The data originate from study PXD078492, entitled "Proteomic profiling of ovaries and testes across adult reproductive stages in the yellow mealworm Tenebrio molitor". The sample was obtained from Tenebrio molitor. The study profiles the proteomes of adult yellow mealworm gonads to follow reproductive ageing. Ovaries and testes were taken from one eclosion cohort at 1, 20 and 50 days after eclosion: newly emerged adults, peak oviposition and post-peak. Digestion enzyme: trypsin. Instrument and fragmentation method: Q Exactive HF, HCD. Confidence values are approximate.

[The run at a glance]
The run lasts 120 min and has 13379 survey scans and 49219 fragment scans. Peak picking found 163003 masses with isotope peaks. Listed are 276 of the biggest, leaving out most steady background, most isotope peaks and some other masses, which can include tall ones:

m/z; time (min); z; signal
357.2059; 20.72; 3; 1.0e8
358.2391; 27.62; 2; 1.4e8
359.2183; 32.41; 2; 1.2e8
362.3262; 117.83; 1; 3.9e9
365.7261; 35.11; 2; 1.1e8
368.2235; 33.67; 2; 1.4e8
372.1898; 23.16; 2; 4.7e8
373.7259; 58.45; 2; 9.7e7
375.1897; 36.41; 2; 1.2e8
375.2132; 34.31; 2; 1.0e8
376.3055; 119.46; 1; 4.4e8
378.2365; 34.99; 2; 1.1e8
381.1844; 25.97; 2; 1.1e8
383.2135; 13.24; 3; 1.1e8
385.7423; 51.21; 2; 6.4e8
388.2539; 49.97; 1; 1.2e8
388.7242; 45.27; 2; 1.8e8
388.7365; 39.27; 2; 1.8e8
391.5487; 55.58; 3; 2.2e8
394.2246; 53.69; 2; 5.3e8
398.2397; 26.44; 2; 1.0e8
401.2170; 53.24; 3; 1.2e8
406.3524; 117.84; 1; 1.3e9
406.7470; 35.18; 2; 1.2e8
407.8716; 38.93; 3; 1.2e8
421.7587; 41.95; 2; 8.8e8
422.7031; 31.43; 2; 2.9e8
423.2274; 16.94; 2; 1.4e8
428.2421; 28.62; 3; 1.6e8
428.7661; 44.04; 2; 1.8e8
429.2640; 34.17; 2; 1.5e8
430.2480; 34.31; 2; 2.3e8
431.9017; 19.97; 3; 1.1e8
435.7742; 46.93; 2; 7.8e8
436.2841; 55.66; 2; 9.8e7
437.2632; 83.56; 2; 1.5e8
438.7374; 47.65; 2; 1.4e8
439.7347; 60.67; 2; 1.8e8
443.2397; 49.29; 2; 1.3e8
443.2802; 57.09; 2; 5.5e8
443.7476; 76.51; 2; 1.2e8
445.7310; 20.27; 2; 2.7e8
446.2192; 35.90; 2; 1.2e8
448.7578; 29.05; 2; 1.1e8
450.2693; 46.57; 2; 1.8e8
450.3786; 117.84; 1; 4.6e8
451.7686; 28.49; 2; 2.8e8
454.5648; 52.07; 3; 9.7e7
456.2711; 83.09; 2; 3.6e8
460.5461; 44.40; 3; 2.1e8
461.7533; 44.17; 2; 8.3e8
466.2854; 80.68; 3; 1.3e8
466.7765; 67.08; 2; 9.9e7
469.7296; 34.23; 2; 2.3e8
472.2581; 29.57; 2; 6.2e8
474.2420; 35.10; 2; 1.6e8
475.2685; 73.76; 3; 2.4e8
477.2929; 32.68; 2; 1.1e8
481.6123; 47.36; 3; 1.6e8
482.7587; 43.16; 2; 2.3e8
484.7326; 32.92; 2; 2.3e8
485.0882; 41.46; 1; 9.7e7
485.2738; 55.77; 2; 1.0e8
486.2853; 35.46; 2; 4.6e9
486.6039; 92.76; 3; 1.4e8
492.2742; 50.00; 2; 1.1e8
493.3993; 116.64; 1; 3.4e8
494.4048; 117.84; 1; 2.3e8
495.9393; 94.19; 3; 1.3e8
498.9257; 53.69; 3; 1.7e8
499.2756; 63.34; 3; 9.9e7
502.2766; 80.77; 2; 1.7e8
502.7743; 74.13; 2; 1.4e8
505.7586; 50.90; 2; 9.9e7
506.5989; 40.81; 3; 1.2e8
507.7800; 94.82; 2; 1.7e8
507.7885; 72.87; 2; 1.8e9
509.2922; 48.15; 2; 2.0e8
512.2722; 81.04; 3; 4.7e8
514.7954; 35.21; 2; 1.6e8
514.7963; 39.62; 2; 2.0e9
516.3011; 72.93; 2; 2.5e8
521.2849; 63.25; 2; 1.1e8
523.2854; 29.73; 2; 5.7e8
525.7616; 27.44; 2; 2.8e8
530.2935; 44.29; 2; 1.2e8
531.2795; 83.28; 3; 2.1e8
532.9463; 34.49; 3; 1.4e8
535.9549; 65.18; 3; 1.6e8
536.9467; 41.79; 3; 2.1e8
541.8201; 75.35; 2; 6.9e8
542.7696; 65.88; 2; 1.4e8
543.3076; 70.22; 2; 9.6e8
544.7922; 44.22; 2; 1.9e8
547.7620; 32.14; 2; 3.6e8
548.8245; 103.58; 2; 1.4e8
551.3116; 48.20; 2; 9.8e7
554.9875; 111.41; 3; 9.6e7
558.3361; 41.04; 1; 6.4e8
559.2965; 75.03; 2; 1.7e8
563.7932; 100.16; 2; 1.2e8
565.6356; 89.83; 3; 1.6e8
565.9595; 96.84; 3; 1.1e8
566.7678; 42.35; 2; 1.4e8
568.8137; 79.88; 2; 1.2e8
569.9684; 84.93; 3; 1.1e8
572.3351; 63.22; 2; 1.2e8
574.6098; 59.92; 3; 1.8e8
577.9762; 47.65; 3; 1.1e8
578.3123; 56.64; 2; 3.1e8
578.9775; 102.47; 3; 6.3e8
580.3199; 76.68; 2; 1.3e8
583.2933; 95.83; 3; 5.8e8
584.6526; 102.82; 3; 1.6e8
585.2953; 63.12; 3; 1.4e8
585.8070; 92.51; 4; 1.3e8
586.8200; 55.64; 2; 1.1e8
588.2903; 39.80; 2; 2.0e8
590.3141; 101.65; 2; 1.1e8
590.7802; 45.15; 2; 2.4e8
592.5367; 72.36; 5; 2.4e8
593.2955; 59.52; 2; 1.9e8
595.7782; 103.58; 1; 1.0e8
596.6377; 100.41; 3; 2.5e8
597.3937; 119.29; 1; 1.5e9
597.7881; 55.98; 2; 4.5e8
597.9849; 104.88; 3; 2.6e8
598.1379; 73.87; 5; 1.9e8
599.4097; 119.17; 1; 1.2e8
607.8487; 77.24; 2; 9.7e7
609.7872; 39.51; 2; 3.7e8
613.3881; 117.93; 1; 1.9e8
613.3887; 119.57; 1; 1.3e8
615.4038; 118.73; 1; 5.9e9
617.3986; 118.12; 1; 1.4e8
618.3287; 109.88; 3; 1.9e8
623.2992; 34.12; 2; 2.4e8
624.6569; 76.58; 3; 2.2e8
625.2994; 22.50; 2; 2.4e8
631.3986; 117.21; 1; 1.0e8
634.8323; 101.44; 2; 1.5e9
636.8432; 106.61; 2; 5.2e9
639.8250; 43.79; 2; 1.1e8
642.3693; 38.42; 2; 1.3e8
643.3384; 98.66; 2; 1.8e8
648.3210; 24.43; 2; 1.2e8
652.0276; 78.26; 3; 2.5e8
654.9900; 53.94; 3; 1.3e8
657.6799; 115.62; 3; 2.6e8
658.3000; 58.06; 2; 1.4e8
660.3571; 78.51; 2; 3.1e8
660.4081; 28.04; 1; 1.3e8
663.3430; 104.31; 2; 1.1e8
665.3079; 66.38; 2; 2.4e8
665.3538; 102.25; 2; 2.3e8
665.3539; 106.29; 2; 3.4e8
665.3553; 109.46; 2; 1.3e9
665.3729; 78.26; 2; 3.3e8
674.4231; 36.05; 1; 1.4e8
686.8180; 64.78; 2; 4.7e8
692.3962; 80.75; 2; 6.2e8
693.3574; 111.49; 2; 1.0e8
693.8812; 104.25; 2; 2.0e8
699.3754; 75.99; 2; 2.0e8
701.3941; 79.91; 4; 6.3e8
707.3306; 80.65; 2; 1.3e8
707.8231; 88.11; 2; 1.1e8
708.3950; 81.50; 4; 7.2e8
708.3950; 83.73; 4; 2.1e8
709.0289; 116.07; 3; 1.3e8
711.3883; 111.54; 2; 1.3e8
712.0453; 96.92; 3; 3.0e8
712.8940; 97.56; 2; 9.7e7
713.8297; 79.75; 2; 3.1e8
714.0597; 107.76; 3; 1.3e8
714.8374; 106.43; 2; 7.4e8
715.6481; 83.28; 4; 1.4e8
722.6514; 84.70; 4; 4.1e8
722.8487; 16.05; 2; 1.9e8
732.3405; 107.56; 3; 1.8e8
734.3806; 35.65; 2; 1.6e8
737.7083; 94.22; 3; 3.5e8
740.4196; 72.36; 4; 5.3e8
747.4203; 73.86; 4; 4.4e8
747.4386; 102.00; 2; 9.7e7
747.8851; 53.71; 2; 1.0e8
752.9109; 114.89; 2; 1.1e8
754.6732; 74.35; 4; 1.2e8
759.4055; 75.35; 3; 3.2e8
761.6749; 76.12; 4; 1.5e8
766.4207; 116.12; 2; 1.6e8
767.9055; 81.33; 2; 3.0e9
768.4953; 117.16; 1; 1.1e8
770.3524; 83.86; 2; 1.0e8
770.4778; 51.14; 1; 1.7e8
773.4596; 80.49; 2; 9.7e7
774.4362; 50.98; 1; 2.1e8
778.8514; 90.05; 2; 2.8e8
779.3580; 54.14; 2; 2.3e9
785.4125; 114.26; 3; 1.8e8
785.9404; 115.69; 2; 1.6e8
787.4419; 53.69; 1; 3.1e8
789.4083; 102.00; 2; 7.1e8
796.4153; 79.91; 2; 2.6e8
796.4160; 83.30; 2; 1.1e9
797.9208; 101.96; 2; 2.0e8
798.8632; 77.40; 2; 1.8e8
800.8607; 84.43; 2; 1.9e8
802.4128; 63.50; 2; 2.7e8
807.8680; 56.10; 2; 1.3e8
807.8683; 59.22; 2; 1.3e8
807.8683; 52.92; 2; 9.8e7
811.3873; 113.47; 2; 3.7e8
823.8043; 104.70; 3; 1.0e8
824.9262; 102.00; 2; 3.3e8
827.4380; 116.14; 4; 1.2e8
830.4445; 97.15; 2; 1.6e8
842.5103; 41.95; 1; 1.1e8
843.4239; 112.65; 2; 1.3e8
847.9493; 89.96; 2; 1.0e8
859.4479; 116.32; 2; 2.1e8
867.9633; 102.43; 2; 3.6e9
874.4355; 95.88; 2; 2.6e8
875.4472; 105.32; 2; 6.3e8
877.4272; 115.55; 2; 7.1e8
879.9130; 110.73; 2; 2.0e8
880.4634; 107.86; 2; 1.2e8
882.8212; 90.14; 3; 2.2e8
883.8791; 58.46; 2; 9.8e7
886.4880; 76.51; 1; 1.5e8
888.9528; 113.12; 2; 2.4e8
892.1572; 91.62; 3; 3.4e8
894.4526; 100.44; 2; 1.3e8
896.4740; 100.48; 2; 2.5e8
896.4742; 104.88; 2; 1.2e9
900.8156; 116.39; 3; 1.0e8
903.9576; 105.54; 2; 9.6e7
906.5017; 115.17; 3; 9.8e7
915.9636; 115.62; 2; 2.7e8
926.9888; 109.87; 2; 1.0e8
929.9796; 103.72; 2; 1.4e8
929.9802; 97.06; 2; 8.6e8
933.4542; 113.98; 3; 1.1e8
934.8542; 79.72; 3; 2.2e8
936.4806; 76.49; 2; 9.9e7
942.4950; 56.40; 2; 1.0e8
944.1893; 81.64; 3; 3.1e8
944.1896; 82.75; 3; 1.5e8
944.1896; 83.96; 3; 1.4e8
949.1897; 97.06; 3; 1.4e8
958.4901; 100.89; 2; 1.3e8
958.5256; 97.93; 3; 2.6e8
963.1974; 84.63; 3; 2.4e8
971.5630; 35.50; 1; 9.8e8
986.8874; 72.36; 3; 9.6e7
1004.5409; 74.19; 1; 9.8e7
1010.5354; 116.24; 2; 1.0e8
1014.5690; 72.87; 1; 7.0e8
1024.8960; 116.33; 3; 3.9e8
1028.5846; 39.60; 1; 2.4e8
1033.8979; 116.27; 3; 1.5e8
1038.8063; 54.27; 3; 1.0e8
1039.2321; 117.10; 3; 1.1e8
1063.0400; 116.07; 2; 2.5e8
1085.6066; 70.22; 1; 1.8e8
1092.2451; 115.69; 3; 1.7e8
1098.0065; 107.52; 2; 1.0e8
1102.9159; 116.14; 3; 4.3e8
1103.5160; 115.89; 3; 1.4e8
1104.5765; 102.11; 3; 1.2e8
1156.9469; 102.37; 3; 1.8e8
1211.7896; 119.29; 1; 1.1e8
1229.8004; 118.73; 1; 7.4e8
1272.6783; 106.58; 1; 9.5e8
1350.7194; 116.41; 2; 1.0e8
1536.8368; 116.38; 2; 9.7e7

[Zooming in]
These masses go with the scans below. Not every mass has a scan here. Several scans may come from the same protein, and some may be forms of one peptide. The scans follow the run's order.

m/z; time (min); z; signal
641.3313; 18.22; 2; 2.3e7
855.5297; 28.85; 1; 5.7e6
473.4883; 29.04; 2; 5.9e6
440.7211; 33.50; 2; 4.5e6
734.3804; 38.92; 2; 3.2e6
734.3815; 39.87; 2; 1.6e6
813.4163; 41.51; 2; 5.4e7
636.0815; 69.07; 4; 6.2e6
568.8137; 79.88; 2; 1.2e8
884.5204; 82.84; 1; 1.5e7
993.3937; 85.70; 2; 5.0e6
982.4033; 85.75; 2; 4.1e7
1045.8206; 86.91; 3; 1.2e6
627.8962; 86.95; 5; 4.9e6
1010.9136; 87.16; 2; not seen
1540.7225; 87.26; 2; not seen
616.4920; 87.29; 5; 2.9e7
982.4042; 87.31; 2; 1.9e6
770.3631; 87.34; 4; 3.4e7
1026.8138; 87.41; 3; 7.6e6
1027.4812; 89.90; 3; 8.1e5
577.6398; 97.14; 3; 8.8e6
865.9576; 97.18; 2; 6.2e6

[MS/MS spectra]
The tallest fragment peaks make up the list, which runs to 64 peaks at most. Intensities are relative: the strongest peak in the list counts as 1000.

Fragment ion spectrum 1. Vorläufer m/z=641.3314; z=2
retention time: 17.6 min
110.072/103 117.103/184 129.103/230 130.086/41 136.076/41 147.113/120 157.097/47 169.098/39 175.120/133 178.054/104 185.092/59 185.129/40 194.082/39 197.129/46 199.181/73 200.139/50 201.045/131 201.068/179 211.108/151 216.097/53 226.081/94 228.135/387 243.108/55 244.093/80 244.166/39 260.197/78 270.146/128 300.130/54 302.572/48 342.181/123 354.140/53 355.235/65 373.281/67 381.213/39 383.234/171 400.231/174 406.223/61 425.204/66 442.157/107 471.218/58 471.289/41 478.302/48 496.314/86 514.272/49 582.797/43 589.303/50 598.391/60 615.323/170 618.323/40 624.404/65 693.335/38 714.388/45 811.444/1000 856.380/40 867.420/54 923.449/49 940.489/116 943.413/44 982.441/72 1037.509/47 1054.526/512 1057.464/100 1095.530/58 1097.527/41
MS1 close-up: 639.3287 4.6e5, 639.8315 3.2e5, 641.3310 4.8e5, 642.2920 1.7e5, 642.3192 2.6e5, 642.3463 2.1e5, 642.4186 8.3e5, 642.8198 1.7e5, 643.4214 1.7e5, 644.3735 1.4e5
Assigned peaks:
175.12,y1
400.23,y3
514.27,y4
615.32,y5
714.39,y6
811.44,y7
406.22,y7++
940.49,y8
1054.53,y9
228.14,b2
342.18,b3
471.22,b4
923.45,y8-NH3
1037.51,y9-NH3
582.80,y10-H2O++
211.11,b2-NH3
200.14,a2
197.13,int(PV)
216.10,int(TN)
226.08,int(NE-H2O)
243.11,int(QN)
244.09,int(NE)
Interpretation: VQNEPVTNPQR (near certain)

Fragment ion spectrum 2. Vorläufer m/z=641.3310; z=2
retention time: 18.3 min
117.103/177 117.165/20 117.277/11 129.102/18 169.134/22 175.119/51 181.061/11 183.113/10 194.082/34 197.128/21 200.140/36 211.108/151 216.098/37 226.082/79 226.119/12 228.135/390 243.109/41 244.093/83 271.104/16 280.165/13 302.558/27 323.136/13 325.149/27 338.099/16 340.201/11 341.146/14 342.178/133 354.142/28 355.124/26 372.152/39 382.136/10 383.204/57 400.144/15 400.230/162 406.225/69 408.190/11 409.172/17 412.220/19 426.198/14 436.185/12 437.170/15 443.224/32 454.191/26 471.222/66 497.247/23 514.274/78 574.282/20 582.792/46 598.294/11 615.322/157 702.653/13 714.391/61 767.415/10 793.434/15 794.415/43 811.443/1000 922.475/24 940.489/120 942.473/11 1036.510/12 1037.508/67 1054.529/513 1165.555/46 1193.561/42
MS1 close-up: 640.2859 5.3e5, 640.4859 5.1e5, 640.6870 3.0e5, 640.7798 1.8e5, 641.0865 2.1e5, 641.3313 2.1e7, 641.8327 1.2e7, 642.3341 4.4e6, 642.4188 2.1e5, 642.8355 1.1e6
Same precursor as scan 1. Recurring here: that scan's y3, y4, y5, y6, y7, y7++, y8 and y9.
Assigned peaks:
175.12,y1
400.23,y3
514.27,y4
615.32,y5
714.39,y6
811.44,y7
406.23,y7++
940.49,y8
1054.53,y9
228.14,b2
342.18,b3
471.22,b4
383.20,y3-NH3
497.25,y4-NH3
598.29,y5-NH3
793.43,y7-H2O
794.42,y7-NH3
922.48,y8-H2O
1036.51,y9-H2O
1037.51,y9-NH3
1165.56,y10-NH3
582.79,y10-H2O++
211.11,b2-NH3
325.15,b3-NH3
454.19,b4-NH3
200.14,a2
443.22,a4
169.13,int(PV-CO)
197.13,int(PV)
216.10,int(TN)
226.08,int(NE-H2O)
226.12,int(PQ)
243.11,int(QN)
244.09,int(NE)
323.14,int(NEP-H2O)
341.15,int(NEP)
354.14,int(QNE-H2O)
372.15,int(QNE)
412.22,int(PVTN)
Interpretation: VQNEPVTNPQR (near certain)

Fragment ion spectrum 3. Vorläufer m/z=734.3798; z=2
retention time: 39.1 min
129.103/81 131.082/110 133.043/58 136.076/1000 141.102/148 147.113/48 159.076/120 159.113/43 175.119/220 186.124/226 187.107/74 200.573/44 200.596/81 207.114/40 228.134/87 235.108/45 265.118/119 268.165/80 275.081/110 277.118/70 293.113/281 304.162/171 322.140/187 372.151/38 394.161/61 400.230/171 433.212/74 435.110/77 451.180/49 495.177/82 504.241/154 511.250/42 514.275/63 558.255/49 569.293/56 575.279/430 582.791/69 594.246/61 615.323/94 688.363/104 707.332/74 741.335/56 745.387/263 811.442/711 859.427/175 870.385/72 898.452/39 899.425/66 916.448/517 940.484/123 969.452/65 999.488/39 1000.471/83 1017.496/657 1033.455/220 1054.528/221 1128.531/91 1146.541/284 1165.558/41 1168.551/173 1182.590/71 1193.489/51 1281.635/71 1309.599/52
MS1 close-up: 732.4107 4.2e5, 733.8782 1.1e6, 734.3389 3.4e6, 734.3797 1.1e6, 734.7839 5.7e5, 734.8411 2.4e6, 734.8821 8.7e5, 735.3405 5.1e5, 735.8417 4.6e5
Against scan 1, this peptide measures about 186.10 Da heavier. The peaks in common include that scan's y1, y3, y4, y5, y7, y8 and y9.
Assigned peaks:
175.12,y1
400.23,y3
514.28,y4
615.32,y5
811.44,y7
940.48,y8
1054.53,y9
1182.59,y10
187.11,b2
1165.56,y10-NH3
582.79,y10-H2O++
268.17,b3-H2O
511.25,b5-NH3
159.11,a2
372.15,int(QNE)
Interpretation: VSVQNEPVTNPQR (near certain)

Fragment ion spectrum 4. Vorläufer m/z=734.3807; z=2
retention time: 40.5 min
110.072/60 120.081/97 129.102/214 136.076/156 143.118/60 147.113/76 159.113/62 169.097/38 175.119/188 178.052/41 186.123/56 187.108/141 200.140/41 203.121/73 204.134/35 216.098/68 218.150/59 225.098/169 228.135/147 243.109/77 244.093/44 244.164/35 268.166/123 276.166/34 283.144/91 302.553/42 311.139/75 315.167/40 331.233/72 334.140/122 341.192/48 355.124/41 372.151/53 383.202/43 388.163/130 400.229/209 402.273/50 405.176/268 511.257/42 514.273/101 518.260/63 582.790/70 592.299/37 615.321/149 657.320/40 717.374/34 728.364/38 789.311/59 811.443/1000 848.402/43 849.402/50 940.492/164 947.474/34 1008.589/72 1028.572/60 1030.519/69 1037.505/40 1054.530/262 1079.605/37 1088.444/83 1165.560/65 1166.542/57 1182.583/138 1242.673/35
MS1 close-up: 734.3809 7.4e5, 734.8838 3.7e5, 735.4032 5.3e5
Same precursor as scan 3. Shared peaks include that scan's y1, y3, y4, y5, y7, y8, y9 and y10.
Assigned peaks:
175.12,y1
400.23,y3
514.27,y4
615.32,y5
811.44,y7
940.49,y8
1054.53,y9
1182.58,y10
187.11,b2
657.32,b6
383.20,y3-NH3
1037.51,y9-NH3
1165.56,y10-NH3
582.79,y10-H2O++
169.10,b2-H2O
268.17,b3-H2O
159.11,a2
200.14,int(VQ-CO)
216.10,int(TN)
228.14,int(VQ)
243.11,int(QN)
244.09,int(NE)
315.17,int(SVQ)
372.15,int(QNE)
Interpretation: VSVQNEPVTNPQR (near certain)

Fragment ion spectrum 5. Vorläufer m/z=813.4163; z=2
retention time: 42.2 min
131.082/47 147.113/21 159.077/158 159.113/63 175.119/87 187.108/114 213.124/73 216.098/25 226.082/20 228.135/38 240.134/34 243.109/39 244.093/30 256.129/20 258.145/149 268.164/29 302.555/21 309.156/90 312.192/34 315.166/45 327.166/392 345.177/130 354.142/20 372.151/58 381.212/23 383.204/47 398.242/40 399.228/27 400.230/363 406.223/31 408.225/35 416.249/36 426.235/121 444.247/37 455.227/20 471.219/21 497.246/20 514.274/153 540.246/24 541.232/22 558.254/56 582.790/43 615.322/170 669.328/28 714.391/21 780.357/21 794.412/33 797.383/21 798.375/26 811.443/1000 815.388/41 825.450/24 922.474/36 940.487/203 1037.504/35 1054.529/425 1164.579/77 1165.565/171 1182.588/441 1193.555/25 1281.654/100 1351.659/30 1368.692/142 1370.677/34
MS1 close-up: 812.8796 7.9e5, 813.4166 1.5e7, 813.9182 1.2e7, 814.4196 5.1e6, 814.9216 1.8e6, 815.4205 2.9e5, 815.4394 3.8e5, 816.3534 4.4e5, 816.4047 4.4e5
Against scan 4, this peptide measures about 158.07 Da heavier. The peaks in common include that scan's y1, y3, y4, y5, y7, y8, y9 and y10. Moved by the same mass: that scan's b2 to 345.18 (b4 here), b6 to 815.39 (b8 here).
Assigned peaks:
175.12,y1
400.23,y3
514.27,y4
615.32,y5
714.39,y6
811.44,y7
406.22,y7++
940.49,y8
1054.53,y9
1182.59,y10
1281.65,y11
1368.69,y12
159.08,b2
258.15,b3
345.18,b4
444.25,b5
815.39,b8
383.20,y3-NH3
497.25,y4-NH3
794.41,y7-NH3
922.47,y8-H2O
1037.50,y9-NH3
1164.58,y10-H2O
1165.57,y10-NH3
582.79,y10-H2O++
1351.66,y12-NH3
240.13,b3-H2O
327.17,b4-H2O
426.24,b5-H2O
669.33,b7-NH3
797.38,b8-H2O
131.08,a2
416.25,a5
159.11,int(VS-CO)
187.11,int(VS)
216.10,int(TN)
226.08,int(NE-H2O)
228.14,int(VQ)
243.11,int(QN)
244.09,int(NE)
315.17,int(SVQ)
354.14,int(QNE-H2O)
372.15,int(QNE)
471.22,int(VQNE)
Interpretation: SAVSVQNEPVTNPQR (near certain)

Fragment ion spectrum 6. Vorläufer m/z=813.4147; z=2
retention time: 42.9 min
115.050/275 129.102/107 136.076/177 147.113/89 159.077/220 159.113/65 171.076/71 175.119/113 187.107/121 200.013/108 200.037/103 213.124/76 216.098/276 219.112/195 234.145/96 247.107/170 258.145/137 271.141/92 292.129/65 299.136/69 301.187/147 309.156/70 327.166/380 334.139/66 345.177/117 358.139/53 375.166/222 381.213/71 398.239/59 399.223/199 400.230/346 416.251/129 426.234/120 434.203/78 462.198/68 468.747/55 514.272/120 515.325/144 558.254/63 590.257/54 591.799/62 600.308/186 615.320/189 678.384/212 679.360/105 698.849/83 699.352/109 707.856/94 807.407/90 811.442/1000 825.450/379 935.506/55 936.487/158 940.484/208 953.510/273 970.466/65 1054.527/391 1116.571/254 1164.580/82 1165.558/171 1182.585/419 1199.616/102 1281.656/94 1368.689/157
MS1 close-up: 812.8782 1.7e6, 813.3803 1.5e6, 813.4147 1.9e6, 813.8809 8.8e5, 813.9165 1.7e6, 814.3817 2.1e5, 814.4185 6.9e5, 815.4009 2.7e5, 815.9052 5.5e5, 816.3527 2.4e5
Same precursor as scan 5. Recurring here: that scan's y4, y5, y7, y8, y9, y10, y11 and y12.
Assigned peaks:
175.12,y1
400.23,y3
514.27,y4
615.32,y5
811.44,y7
940.48,y8
1054.53,y9
1182.59,y10
591.80,y10++
1281.66,y11
1368.69,y12
159.08,b2
258.15,b3
345.18,b4
1164.58,y10-H2O
1165.56,y10-NH3
327.17,b4-H2O
426.23,b5-H2O
159.11,int(VS-CO)
187.11,int(VS)
216.10,int(TN)
Interpretation: SAVSVQNEPVTNPQR (near certain)

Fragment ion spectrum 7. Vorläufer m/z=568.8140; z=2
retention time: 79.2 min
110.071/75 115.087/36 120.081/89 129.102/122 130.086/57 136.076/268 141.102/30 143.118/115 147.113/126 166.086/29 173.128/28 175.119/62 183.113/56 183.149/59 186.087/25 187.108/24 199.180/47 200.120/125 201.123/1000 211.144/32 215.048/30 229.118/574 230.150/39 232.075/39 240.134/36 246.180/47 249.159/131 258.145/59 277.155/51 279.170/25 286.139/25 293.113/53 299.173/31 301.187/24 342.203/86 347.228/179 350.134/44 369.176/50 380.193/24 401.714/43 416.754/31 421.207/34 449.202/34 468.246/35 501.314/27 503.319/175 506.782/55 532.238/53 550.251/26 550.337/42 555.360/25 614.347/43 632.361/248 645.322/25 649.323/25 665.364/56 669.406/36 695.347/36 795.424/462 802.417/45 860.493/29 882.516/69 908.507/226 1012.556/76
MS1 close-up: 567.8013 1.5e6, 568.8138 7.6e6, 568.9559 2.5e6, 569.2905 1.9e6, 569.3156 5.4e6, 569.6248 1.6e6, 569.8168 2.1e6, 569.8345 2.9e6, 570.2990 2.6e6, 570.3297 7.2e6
Assigned peaks:
147.11,y1
246.18,y2
347.23,y3
503.32,y5
632.36,y6
795.42,y7
908.51,y8
229.12,b2
342.20,b3
129.10,y1-H2O
130.09,y1-NH3
614.35,y6-H2O
201.12,a2
240.13,int(GVT-H2O)
249.16,int(LY-CO)
258.15,int(GVT)
277.16,int(LY)
286.14,int(EGV)
293.11,int(YE)
350.13,int(YEG)
449.20,int(YEGV)
136.08,Y immonium
Interpretation: DLLYEGVTVK (near certain)

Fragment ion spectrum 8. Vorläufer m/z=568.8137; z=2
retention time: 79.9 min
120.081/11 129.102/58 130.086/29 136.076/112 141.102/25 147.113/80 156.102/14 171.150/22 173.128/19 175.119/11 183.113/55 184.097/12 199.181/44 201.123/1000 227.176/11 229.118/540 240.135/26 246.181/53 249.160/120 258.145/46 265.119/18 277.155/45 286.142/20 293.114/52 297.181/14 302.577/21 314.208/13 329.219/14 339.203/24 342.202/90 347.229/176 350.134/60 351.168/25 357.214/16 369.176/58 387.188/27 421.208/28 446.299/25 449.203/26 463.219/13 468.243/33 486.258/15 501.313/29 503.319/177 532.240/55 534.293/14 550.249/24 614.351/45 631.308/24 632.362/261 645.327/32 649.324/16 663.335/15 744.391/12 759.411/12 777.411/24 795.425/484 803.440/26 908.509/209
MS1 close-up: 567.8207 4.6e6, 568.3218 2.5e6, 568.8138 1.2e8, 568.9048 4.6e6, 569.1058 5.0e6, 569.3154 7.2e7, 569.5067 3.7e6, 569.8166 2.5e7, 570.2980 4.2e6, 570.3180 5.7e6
Same precursor as scan 7. Shared peaks include scan 7's b3, y1, y2, y3, y5, y6, y7 and y8.
Assigned peaks:
147.11,y1
246.18,y2
347.23,y3
446.30,y4
503.32,y5
632.36,y6
795.43,y7
908.51,y8
229.12,b2
342.20,b3
129.10,y1-H2O
130.09,y1-NH3
329.22,y3-H2O
614.35,y6-H2O
777.41,y7-H2O
201.12,a2
314.21,a3
199.18,int(LL-CO)
227.18,int(LL)
240.14,int(GVT-H2O)
249.16,int(LY-CO)
258.15,int(GVT)
265.12,int(YE-CO)
277.16,int(LY)
286.14,int(EGV)
293.11,int(YE)
350.13,int(YEG)
357.21,int(GVTV)
387.19,int(EGVT)
449.20,int(YEGV)
463.22,int(LYEG)
136.08,Y immonium
Interpretation: DLLYEGVTVK (near certain)

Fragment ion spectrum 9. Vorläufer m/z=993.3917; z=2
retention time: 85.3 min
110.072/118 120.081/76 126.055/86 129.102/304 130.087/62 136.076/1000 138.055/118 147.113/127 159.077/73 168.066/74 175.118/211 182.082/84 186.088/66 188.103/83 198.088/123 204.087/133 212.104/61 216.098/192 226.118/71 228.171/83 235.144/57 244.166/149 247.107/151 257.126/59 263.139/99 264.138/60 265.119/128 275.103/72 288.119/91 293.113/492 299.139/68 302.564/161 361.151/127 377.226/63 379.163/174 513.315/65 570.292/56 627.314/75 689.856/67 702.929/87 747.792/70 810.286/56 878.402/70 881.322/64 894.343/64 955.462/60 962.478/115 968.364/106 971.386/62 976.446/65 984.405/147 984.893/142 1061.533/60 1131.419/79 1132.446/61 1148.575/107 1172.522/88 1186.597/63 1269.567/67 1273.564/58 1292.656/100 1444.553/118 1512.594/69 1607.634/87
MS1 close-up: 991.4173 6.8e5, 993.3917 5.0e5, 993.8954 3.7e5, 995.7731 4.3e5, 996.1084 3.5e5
Assigned peaks:
182.08,y1
810.29,y6
881.32,y7
968.36,y8
1131.42,y9
1444.55,y12
1607.63,y13
216.10,b2
379.16,b3
1512.59,b13
293.11,y2-H2O
198.09,b2-H2O
361.15,b3-H2O
188.10,a2
984.41,precursor-H2O++
984.89,precursor-NH3++
159.08,int(SA)
186.09,int(GQ)
257.13,int(QQ)
136.08,Y immonium
Interpretation: QSYYGQQYSAGQEYEY with a sodium ion in place of a proton (+21.982 Da) (unlocalised) (very likely)

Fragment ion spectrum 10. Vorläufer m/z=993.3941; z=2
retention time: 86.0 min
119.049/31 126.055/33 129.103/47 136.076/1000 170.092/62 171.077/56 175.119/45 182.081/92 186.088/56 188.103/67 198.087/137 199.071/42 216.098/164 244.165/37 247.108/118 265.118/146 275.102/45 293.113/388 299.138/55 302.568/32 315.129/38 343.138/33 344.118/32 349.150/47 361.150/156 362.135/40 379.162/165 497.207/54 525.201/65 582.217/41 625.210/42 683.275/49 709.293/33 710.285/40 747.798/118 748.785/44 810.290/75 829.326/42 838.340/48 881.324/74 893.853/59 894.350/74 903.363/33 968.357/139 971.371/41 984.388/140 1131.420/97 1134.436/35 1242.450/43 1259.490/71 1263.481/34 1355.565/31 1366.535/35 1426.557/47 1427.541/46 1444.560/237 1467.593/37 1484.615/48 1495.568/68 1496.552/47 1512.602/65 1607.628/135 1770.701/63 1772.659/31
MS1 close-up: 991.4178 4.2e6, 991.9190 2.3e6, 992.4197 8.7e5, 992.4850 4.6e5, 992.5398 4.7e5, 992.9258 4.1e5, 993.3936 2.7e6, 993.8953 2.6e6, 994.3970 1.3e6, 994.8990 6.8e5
Same precursor as scan 9. Recurring here: scan 9's b13, y1, y6, y7, y8, y9, y12 and y13.
Assigned peaks:
182.08,y1
625.21,y4
810.29,y6
881.32,y7
968.36,y8
1131.42,y9
1259.49,y10
1444.56,y12
1607.63,y13
1770.70,y14
216.10,b2
379.16,b3
1512.60,b13
293.11,y2-H2O
1242.45,y10-NH3
1426.56,y12-H2O
1427.54,y12-NH3
198.09,b2-H2O
199.07,b2-NH3
361.15,b3-H2O
362.14,b3-NH3
525.20,b4-NH3
582.22,b5-NH3
709.29,b6-H2O
710.29,b6-NH3
838.34,b7-NH3
1495.57,b13-NH3
188.10,a2
984.39,precursor-H2O++
186.09,int(GQ)
349.15,int(YGQ)
136.08,Y immonium
Interpretation: QSYYGQQYSAGQEYEY and a sodium ion in place of a proton (+21.982 Da), position not fixed by the fragments (very likely)

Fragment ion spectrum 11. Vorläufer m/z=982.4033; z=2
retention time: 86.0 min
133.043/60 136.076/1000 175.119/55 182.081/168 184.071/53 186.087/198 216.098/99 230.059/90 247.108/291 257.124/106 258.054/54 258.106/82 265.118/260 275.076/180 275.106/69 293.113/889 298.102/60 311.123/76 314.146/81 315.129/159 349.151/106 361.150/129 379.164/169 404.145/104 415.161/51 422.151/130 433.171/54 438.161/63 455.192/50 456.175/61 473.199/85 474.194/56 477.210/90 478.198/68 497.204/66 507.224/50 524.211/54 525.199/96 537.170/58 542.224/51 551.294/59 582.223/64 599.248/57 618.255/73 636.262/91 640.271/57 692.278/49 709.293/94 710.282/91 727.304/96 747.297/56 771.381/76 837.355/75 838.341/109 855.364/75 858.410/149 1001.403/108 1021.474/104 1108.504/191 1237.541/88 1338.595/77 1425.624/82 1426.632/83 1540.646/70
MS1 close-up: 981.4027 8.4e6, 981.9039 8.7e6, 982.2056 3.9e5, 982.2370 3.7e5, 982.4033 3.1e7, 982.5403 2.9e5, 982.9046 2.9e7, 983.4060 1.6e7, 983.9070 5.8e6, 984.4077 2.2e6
Compared with scan 9, this peptide measures about 21.98 Da lighter. The peaks in common include that scan's b2, b3 and y1.
Assigned peaks:
182.08,y1
311.12,y2
474.19,y3
216.10,b2
379.16,b3
542.22,b4
599.25,b5
727.30,b6
855.36,b7
293.11,y2-H2O
456.18,y3-H2O
361.15,b3-H2O
524.21,b4-H2O
525.20,b4-NH3
582.22,b5-NH3
709.29,b6-H2O
710.28,b6-NH3
837.36,b7-H2O
838.34,b7-NH3
1001.40,b8-NH3
186.09,int(GQ)
257.12,int(QQ)
258.11,int(QE)
314.15,int(GQQ)
315.13,int(GQE)
349.15,int(YGQ)
477.21,int(YGQQ)
507.22,int(QQYS)
136.08,Y immonium
Interpretation: QSYYGQQYSAGQEYEY (near certain)

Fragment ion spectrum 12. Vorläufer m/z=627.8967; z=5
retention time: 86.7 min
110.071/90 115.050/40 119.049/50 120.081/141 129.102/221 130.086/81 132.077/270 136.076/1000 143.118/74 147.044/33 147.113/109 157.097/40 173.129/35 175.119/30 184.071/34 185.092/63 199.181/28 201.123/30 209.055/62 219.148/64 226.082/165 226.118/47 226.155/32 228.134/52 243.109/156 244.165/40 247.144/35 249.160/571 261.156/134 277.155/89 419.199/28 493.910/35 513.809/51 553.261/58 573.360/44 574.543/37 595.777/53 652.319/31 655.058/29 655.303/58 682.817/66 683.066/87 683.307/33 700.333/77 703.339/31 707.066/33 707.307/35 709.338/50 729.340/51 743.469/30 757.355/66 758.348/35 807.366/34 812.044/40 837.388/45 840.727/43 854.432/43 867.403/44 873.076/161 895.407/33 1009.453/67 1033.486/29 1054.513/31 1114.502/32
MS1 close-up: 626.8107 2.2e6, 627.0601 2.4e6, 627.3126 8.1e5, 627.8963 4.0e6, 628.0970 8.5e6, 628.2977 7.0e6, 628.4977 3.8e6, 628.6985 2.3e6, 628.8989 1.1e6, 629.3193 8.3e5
Assigned peaks:
147.11,y1
261.16,y2
553.26,y4
700.33,y5
837.39,y6
419.20,y6++
1114.50,y8
807.37,y12++
757.36,y17+++
840.73,y19+++
873.08,y20+++
277.16,b2
703.34,b6
129.10,y1-H2O
130.09,y1-NH3
683.31,y5-NH3
249.16,a2
157.10,int(PS-CO)
185.09,int(PS)
226.12,int(QP)
228.13,int(IN)
243.11,int(NQ)
110.07,H immonium
120.08,F immonium
136.08,Y immonium
Interpretation: YINQPSYYKDHIEIAE[+57.0215]NYHFYENK (long shot); alternatively YINQPSYYKDHIE[+57.0215]IAENYHFYENK (long shot); alternatively YINQPSYYKDH[+57.0215]IEIAENYHFYENK (long shot)
The fragments leave the site open.

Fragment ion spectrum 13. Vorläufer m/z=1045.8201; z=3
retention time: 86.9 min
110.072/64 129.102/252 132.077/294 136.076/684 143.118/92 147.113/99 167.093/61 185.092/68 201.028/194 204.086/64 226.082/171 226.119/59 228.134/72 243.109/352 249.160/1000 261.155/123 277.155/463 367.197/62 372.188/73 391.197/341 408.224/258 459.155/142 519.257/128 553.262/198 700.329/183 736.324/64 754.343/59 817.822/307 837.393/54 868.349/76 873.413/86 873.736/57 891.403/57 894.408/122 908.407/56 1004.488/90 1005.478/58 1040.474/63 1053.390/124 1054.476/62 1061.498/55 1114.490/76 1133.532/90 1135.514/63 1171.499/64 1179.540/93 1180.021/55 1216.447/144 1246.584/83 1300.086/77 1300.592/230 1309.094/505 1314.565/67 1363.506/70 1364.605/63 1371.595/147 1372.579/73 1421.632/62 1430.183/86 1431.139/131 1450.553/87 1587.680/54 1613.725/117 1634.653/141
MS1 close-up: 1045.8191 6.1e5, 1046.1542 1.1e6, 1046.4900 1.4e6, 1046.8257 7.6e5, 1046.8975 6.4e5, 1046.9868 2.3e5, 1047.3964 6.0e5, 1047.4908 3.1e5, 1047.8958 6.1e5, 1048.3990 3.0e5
Assigned peaks:
147.11,y1
261.16,y2
553.26,y4
700.33,y5
894.41,y6
1371.60,y10
1613.73,y12
1309.09,y20++
277.16,b2
391.20,b3
519.26,b4
129.10,y1-H2O
372.19,y3-H2O
1300.09,y20-H2O++
1300.59,y20-NH3++
1421.63,y22-NH3++
249.16,a2
185.09,int(PS)
226.12,int(QP)
228.13,int(IN)
243.11,int(NQ)
754.34,int(PSYYKD)
110.07,H immonium
136.08,Y immonium
Interpretation: YINQPSYYKDHIEIAENYH[+57.0215]FYENK (toss-up); alternatively YINQPSYYKDHIEIAE[+57.0215]NYHFYENK (long shot); alternatively YINQPSYYKDHIE[+57.0215]IAENYHFYENK (long shot)
The fragments leave the site open.

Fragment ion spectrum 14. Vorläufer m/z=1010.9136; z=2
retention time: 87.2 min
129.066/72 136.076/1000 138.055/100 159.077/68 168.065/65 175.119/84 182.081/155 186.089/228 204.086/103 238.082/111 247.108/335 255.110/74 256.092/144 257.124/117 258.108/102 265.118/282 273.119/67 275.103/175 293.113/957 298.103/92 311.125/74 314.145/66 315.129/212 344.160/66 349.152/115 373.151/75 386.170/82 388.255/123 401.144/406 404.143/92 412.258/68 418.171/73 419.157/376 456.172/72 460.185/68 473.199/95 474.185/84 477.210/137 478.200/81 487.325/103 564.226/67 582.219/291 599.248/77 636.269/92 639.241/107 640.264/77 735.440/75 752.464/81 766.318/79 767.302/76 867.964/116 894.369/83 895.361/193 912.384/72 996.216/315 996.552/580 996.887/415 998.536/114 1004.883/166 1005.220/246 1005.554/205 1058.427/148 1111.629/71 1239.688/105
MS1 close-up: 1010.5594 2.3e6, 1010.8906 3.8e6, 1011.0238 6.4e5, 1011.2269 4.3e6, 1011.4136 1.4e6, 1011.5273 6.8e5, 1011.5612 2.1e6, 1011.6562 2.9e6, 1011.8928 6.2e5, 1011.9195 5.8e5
Assigned peaks:
182.08,y1
311.13,y2
474.19,y3
186.09,b1
273.12,b2
599.25,b4
912.38,b7
293.11,y2-H2O
456.17,y3-H2O
255.11,b2-H2O
256.09,b2-NH3
418.17,b3-H2O
419.16,b3-NH3
582.22,b4-NH3
639.24,b5-NH3
766.32,b6-H2O
767.30,b6-NH3
894.37,b7-H2O
895.36,b7-NH3
1058.43,b8-NH3
129.07,int(AG)
159.08,int(SA)
257.12,int(QQ)
258.11,int(QE)
314.15,int(GQQ)
315.13,int(GQE)
349.15,int(YGQ)
386.17,int(AGQE)
477.21,int(YGQQ)
136.08,Y immonium
Interpretation: [+57.0215]-QSYYGQQYSAGQEYEY (long shot)

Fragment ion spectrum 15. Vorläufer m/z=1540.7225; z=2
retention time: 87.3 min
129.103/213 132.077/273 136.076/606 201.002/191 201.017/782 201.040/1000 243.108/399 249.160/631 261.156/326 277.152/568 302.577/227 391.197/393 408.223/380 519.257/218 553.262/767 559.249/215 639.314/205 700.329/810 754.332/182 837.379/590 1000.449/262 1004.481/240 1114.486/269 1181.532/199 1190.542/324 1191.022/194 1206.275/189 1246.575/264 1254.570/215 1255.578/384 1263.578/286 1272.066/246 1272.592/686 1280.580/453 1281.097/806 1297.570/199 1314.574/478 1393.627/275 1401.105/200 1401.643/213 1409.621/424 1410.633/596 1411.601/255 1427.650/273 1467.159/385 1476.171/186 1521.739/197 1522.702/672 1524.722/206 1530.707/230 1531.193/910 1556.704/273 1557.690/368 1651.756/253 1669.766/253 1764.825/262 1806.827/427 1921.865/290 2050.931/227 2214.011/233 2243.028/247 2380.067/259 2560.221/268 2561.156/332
Assigned peaks:
261.16,y2
553.26,y4
700.33,y5
837.38,y6
1000.45,y7
1114.49,y8
1314.57,y10
1427.65,y11
1556.70,y12
1669.77,y13
1806.83,y14
1921.87,y15
2560.22,y20
1280.58,y20++
1401.64,y22++
277.15,b2
391.20,b3
519.26,b4
1272.59,b10
1409.62,b11
1651.76,b13
1764.83,b14
1263.58,b20++
129.10,y1-H2O
1297.57,y10-NH3
1410.63,y11-NH3
1272.07,y20-NH3++
1254.57,b10-H2O
1255.58,b10-NH3
1181.53,b19-NH3++
1401.11,b22-NH3++
249.16,a2
1530.71,precursor-H2O++
1531.19,precursor-NH3++
243.11,int(NQ)
639.31,int(PSYYK)
136.08,Y immonium
Interpretation: YINQPSYYKDHIEIAENYHFYENK selected as M+2 (near certain)

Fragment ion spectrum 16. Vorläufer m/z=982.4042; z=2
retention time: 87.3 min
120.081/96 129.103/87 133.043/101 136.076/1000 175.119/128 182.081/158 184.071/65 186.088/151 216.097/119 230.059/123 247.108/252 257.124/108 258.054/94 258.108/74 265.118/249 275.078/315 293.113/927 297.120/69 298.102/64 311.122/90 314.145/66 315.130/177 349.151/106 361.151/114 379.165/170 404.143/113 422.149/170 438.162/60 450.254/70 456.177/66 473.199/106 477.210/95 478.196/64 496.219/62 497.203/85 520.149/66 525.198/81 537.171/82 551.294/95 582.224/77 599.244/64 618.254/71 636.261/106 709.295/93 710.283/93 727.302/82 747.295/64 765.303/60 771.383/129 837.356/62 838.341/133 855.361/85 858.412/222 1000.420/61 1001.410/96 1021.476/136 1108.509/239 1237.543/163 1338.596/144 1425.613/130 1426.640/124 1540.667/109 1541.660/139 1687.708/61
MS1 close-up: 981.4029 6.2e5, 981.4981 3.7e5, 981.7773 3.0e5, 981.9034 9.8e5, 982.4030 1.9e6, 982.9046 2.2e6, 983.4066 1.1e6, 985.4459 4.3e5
The same precursor as scan 11. Shared peaks include that scan's b2, b5, b6, b7, y1 and y2.
Assigned peaks:
182.08,y1
311.12,y2
216.10,b2
599.24,b5
727.30,b6
855.36,b7
293.11,y2-H2O
456.18,y3-H2O
361.15,b3-H2O
525.20,b4-NH3
709.30,b6-H2O
710.28,b6-NH3
837.36,b7-H2O
838.34,b7-NH3
1000.42,b8-H2O
186.09,int(GQ)
257.12,int(QQ)
258.11,int(QE)
297.12,int(GQE-H2O)
314.15,int(GQQ)
315.13,int(GQE)
349.15,int(YGQ)
477.21,int(YGQQ)
136.08,Y immonium
Interpretation: QSYYGQQYSAGQEYEY (very likely)

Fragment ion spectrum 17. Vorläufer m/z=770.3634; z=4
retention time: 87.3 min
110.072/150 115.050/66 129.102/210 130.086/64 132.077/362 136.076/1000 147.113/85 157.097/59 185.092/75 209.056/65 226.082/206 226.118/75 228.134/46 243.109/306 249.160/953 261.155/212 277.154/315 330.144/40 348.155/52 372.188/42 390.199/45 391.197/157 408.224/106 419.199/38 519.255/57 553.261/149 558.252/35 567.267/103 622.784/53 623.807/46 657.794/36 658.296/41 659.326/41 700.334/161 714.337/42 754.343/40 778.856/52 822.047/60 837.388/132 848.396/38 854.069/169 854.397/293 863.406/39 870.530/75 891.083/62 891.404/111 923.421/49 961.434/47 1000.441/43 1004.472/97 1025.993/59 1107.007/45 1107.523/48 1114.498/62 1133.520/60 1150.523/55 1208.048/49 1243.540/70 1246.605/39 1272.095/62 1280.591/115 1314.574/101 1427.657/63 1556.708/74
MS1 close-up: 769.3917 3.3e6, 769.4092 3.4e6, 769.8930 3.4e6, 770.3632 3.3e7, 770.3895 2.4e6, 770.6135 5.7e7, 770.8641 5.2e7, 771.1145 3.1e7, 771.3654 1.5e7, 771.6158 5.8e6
Assigned peaks:
147.11,y1
261.16,y2
390.20,y3
553.26,y4
700.33,y5
837.39,y6
419.20,y6++
1000.44,y7
1114.50,y8
1243.54,y9
1314.57,y10
657.79,y10++
1427.66,y11
714.34,y11++
1556.71,y12
778.86,y12++
961.43,y15++
1107.01,y17++
1280.59,y20++
854.07,y20+++
277.15,b2
391.20,b3
519.26,b4
129.10,y1-H2O
130.09,y1-NH3
372.19,y3-H2O
1272.10,y20-NH3++
848.40,b7-H2O
249.16,a2
157.10,int(PS-CO)
185.09,int(PS)
226.12,int(QP)
228.13,int(IN)
243.11,int(NQ)
330.14,int(PSY-H2O)
348.16,int(PSY)
754.34,int(PSYYKD)
110.07,H immonium
136.08,Y immonium
658.30,y10++ 13C
854.40,y20+++ 13C
Interpretation: YINQPSYYKDHIEIAENYHFYENK (near certain)

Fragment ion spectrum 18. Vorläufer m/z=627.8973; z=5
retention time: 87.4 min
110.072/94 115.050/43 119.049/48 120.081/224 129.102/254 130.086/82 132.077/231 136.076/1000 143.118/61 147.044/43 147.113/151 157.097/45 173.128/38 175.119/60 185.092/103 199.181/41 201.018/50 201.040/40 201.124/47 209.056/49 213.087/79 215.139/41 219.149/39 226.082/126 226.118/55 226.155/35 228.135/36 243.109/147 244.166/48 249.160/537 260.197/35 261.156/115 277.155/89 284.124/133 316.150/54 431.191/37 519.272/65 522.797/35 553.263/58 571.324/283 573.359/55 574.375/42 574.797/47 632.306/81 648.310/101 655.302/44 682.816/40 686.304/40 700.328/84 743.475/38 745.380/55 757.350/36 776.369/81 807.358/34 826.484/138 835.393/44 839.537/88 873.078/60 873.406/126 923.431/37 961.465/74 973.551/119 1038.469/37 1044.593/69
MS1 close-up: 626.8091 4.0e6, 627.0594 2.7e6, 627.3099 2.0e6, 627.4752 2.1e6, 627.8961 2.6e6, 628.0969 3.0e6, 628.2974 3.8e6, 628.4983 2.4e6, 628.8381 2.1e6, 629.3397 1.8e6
Assigned peaks:
147.11,y1
261.16,y2
553.26,y4
700.33,y5
686.30,y10++
807.36,y12++
757.35,y17+++
873.08,y20+++
277.16,b2
129.10,y1-H2O
130.09,y1-NH3
923.43,y14-H2O++
249.16,a2
157.10,int(PS-CO)
185.09,int(PS)
226.12,int(QP)
228.14,int(IN)
243.11,int(NQ)
110.07,H immonium
120.08,F immonium
136.08,Y immonium
873.41,y20+++ 13C
Interpretation: YINQPSYYKDHIEIAENYH[+57.0215]FYENK (long shot); alternatively YINQPSYYKDHIEIAE[+57.0215]NYHFYENK (long shot); alternatively YINQPSYYKDH[+57.0215]IEIAENYHFYENK (long shot)
The fragments leave the site open.

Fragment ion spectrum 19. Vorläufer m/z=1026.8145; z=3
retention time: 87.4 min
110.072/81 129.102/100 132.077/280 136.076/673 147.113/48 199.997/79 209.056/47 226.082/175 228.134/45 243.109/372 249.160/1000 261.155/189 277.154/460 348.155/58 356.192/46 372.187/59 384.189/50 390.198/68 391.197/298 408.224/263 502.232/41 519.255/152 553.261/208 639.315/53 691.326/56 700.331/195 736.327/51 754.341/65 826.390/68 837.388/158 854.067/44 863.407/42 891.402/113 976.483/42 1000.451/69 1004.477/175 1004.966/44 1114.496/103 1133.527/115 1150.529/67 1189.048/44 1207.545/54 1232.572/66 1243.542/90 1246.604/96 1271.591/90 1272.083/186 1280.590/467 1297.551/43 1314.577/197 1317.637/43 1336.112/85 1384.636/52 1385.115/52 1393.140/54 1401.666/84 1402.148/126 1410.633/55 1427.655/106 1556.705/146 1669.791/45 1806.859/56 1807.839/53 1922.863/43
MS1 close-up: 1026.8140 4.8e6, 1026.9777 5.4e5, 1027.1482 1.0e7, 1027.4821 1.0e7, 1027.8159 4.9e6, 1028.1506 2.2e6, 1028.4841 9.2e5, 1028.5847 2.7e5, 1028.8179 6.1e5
Same neutral mass as scan 17, at another charge and at about the same time. The peaks in common include scan 17's y6, y7, y8, y9, y10, y11, y12 and y20++.
Assigned peaks:
147.11,y1
261.16,y2
390.20,y3
553.26,y4
700.33,y5
837.39,y6
1000.45,y7
1114.50,y8
1243.54,y9
1314.58,y10
1427.66,y11
1556.71,y12
1669.79,y13
1806.86,y14
1280.59,y20++
277.15,b2
391.20,b3
519.26,b4
826.39,b13++
129.10,y1-H2O
372.19,y3-H2O
1297.55,y10-NH3
1410.63,y11-NH3
1271.59,y20-H2O++
1272.08,y20-NH3++
1393.14,y22-NH3++
502.23,b4-NH3
1336.11,b21-H2O++
249.16,a2
228.13,int(IN)
243.11,int(NQ)
348.16,int(PSY)
356.19,int(INQ)
639.32,int(PSYYK)
754.34,int(PSYYKD)
110.07,H immonium
136.08,Y immonium
Interpretation: YINQPSYYKDHIEIAENYHFYENK (near certain)

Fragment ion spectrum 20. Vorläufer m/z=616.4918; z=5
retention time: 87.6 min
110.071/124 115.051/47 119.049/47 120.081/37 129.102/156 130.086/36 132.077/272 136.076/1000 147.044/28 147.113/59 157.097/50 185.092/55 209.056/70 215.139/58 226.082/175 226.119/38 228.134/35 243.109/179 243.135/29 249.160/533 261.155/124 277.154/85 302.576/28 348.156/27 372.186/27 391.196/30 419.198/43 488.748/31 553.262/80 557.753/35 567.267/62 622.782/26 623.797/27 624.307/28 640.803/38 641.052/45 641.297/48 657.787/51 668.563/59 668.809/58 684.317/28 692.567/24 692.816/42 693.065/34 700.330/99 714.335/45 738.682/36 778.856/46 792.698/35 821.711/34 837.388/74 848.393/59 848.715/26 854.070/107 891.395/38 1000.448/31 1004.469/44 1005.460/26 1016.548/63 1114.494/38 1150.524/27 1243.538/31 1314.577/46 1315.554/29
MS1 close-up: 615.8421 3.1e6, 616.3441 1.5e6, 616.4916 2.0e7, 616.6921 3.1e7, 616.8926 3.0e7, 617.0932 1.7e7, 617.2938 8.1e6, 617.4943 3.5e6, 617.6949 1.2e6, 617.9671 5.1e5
Same neutral mass as scan 19, at another charge and at about the same time. The peaks in common include scan 19's y2, y4, y5, y6, y7, y8, y9 and y10.
Assigned peaks:
147.11,y1
261.16,y2
553.26,y4
700.33,y5
837.39,y6
419.20,y6++
1000.45,y7
1114.49,y8
557.75,y8++
1243.54,y9
1314.58,y10
657.79,y10++
714.34,y11++
778.86,y12++
641.30,y15+++
792.70,y18+++
821.71,y19+++
854.07,y20+++
277.15,b2
391.20,b3
129.10,y1-H2O
130.09,y1-NH3
372.19,y3-H2O
848.39,b7-H2O
249.16,a2
157.10,int(PS-CO)
185.09,int(PS)
215.14,int(IE-CO)
226.12,int(QP)
228.13,int(IN)
243.11,int(NQ)
243.14,int(IE)
348.16,int(PSY)
110.07,H immonium
120.08,F immonium
136.08,Y immonium
Interpretation: YINQPSYYKDHIEIAENYHFYENK (near certain)

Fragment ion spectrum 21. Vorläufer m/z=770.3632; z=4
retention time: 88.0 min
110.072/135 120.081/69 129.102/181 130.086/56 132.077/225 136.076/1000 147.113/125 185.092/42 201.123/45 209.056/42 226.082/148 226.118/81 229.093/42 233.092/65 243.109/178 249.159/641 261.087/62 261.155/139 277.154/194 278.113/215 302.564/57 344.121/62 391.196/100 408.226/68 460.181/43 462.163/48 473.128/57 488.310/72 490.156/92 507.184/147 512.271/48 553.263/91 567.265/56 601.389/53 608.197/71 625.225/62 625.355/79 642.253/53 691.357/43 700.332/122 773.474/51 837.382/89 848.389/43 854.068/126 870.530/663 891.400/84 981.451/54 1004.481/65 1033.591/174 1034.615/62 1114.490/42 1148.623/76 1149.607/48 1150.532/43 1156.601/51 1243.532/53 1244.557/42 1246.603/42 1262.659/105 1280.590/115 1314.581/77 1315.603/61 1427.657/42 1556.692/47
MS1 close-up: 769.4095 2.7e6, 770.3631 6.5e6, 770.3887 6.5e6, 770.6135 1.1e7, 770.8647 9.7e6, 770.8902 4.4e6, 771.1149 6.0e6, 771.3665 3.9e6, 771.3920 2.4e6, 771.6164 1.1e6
Same precursor as scan 17. The peaks in common include scan 17's y6, y8, y9, y10, y11, y12, y20++ and y20+++.
Assigned peaks:
147.11,y1
261.16,y2
553.26,y4
700.33,y5
837.38,y6
1114.49,y8
1243.53,y9
1314.58,y10
1427.66,y11
1556.69,y12
1280.59,y20++
854.07,y20+++
277.15,b2
391.20,b3
129.10,y1-H2O
130.09,y1-NH3
848.39,b7-H2O
249.16,a2
185.09,int(PS)
226.12,int(QP)
243.11,int(NQ)
278.11,int(NY)
110.07,H immonium
120.08,F immonium
136.08,Y immonium
Interpretation: YINQPSYYKDHIEIAENYHFYENK (near certain)

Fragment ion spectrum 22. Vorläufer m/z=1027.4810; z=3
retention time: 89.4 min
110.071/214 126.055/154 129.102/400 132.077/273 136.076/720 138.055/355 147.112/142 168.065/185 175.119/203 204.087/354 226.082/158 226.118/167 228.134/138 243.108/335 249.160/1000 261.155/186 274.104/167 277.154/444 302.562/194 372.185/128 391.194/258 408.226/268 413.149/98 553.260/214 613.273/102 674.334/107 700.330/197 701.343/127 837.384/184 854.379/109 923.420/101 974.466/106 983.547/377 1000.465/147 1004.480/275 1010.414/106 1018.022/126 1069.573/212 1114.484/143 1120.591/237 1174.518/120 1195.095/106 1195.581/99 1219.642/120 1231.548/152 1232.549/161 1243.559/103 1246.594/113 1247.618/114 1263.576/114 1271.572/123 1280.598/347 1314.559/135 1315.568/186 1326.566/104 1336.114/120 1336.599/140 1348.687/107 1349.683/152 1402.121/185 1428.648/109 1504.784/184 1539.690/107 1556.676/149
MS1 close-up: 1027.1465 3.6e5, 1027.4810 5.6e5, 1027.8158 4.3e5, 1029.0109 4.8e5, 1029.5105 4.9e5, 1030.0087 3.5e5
Assigned peaks:
147.11,y1
261.16,y2
553.26,y4
700.33,y5
837.38,y6
1000.47,y7
1114.48,y8
1243.56,y9
1314.56,y10
1556.68,y12
1280.60,y20++
277.15,b2
391.19,b3
1263.58,b20++
129.10,y1-H2O
372.19,y3-H2O
613.27,y9-H2O++
1539.69,y12-NH3
1271.57,y20-H2O++
974.47,b16-NH3++
1336.11,b21-H2O++
1336.60,b21-NH3++
249.16,a2
226.12,int(QP)
228.13,int(IN)
243.11,int(NQ)
110.07,H immonium
136.08,Y immonium
1315.57,y10 13C
Interpretation: YINQPSYYKDHIEIAENYHFYENK selected as M+2 (very likely)

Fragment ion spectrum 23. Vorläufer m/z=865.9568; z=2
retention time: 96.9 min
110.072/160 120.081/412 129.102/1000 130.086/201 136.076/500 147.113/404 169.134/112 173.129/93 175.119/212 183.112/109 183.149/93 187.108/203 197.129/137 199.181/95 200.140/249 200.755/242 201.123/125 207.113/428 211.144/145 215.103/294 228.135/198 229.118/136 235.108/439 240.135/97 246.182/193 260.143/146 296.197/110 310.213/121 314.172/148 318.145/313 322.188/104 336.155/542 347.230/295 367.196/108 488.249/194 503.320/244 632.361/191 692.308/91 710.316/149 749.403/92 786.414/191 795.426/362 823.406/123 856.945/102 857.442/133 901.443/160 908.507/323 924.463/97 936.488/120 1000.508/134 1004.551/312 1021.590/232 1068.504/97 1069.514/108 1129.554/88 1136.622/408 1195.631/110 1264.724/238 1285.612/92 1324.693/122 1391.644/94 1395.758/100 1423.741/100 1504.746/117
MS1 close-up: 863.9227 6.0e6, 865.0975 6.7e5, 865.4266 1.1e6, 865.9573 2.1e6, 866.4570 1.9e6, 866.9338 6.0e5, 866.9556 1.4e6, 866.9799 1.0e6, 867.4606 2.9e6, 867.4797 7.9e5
Against scan 7, this peptide measures about 594.29 Da heavier. Recurring here: scan 7's y1, y2, y3, y5, y6, y7 and y8. Shifted by that mass: that scan's b2 to 823.41 (b7 here), b3 to 936.49 (b8 here).
Assigned peaks:
147.11,y1
246.18,y2
347.23,y3
503.32,y5
632.36,y6
795.43,y7
908.51,y8
1021.59,y9
1136.62,y10
1264.72,y11
1395.76,y12
235.11,b2
336.16,b3
710.32,b6
823.41,b7
936.49,b8
1285.61,b11
129.10,y1-H2O
130.09,y1-NH3
318.15,b3-H2O
692.31,b6-H2O
207.11,a2
856.95,precursor-H2O++
857.44,precursor-NH3++
173.13,int(VT-CO)
183.11,int(VT-H2O)
201.12,int(VT)
229.12,int(DL)
260.14,int(MK)
136.08,Y immonium
Interpretation: AYTMKDLLYEGVTVK (near certain)

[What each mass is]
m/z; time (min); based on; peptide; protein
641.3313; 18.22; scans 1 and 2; VQNEPVTNPQR; Uncharacterized protein (A0A8J6H608)
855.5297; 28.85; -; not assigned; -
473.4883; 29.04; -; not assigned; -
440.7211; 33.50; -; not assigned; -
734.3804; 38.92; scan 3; VSVQNEPVTNPQR; Uncharacterized protein (A0A8J6H608)
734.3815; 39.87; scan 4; VSVQNEPVTNPQR; Uncharacterized protein (A0A8J6H608)
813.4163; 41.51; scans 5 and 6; SAVSVQNEPVTNPQR; Uncharacterized protein (A0A8J6H608)
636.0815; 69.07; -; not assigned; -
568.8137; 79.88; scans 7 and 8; DLLYEGVTVK; a variant or close relative of Uncharacterized protein (A0A8J6H608)
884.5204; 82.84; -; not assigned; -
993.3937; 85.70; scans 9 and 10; QSYYGQQYSAGQEYEY, carrying a sodium ion in place of a proton (+21.982 Da) at an undetermined site; a variant or close relative of Uncharacterized protein (A0A8J6H608)
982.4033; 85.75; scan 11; QSYYGQQYSAGQEYEY; a variant or close relative of Uncharacterized protein (A0A8J6H608)
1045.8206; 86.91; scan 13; YINQPSYYKDHIEIAENYH[+57.0215]FYENK (only a guess); Uncharacterized protein (A0A8J6H608), if the peptide is right
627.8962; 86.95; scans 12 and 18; YINQPSYYKDHIEIAE[+57.0215]NYHFYENK (only a guess); Uncharacterized protein (A0A8J6H608), if the peptide is right
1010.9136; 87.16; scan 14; [+57.0215]-QSYYGQQYSAGQEYEY (only a guess); a variant or close relative of Uncharacterized protein (A0A8J6H608), if the peptide is right
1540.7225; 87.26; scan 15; YINQPSYYKDHIEIAENYHFYENK selected as M+2; Uncharacterized protein (A0A8J6H608)
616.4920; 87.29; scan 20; YINQPSYYKDHIEIAENYHFYENK; Uncharacterized protein (A0A8J6H608)
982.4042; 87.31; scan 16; QSYYGQQYSAGQEYEY; a variant or close relative of Uncharacterized protein (A0A8J6H608)
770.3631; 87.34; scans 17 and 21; YINQPSYYKDHIEIAENYHFYENK; Uncharacterized protein (A0A8J6H608)
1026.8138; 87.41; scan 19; YINQPSYYKDHIEIAENYHFYENK; Uncharacterized protein (A0A8J6H608)
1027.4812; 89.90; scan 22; YINQPSYYKDHIEIAENYHFYENK selected as M+2; Uncharacterized protein (A0A8J6H608)
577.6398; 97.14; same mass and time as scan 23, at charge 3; AYTMKDLLYEGVTVK; a variant or close relative of Uncharacterized protein (A0A8J6H608)
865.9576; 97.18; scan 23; AYTMKDLLYEGVTVK; a variant or close relative of Uncharacterized protein (A0A8J6H608)

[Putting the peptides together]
- Scans 1, 2, 3, 4, 5, 6, 7, 8, 9, 10, 11, 15, 16, 17, 19, 20, 21, 22 and 23: 7 peptides of Uncharacterized protein (GEV33_014427, A0A8J6H608) or of its close relatives. Scans 12, 13, 14 and 18 may belong here too.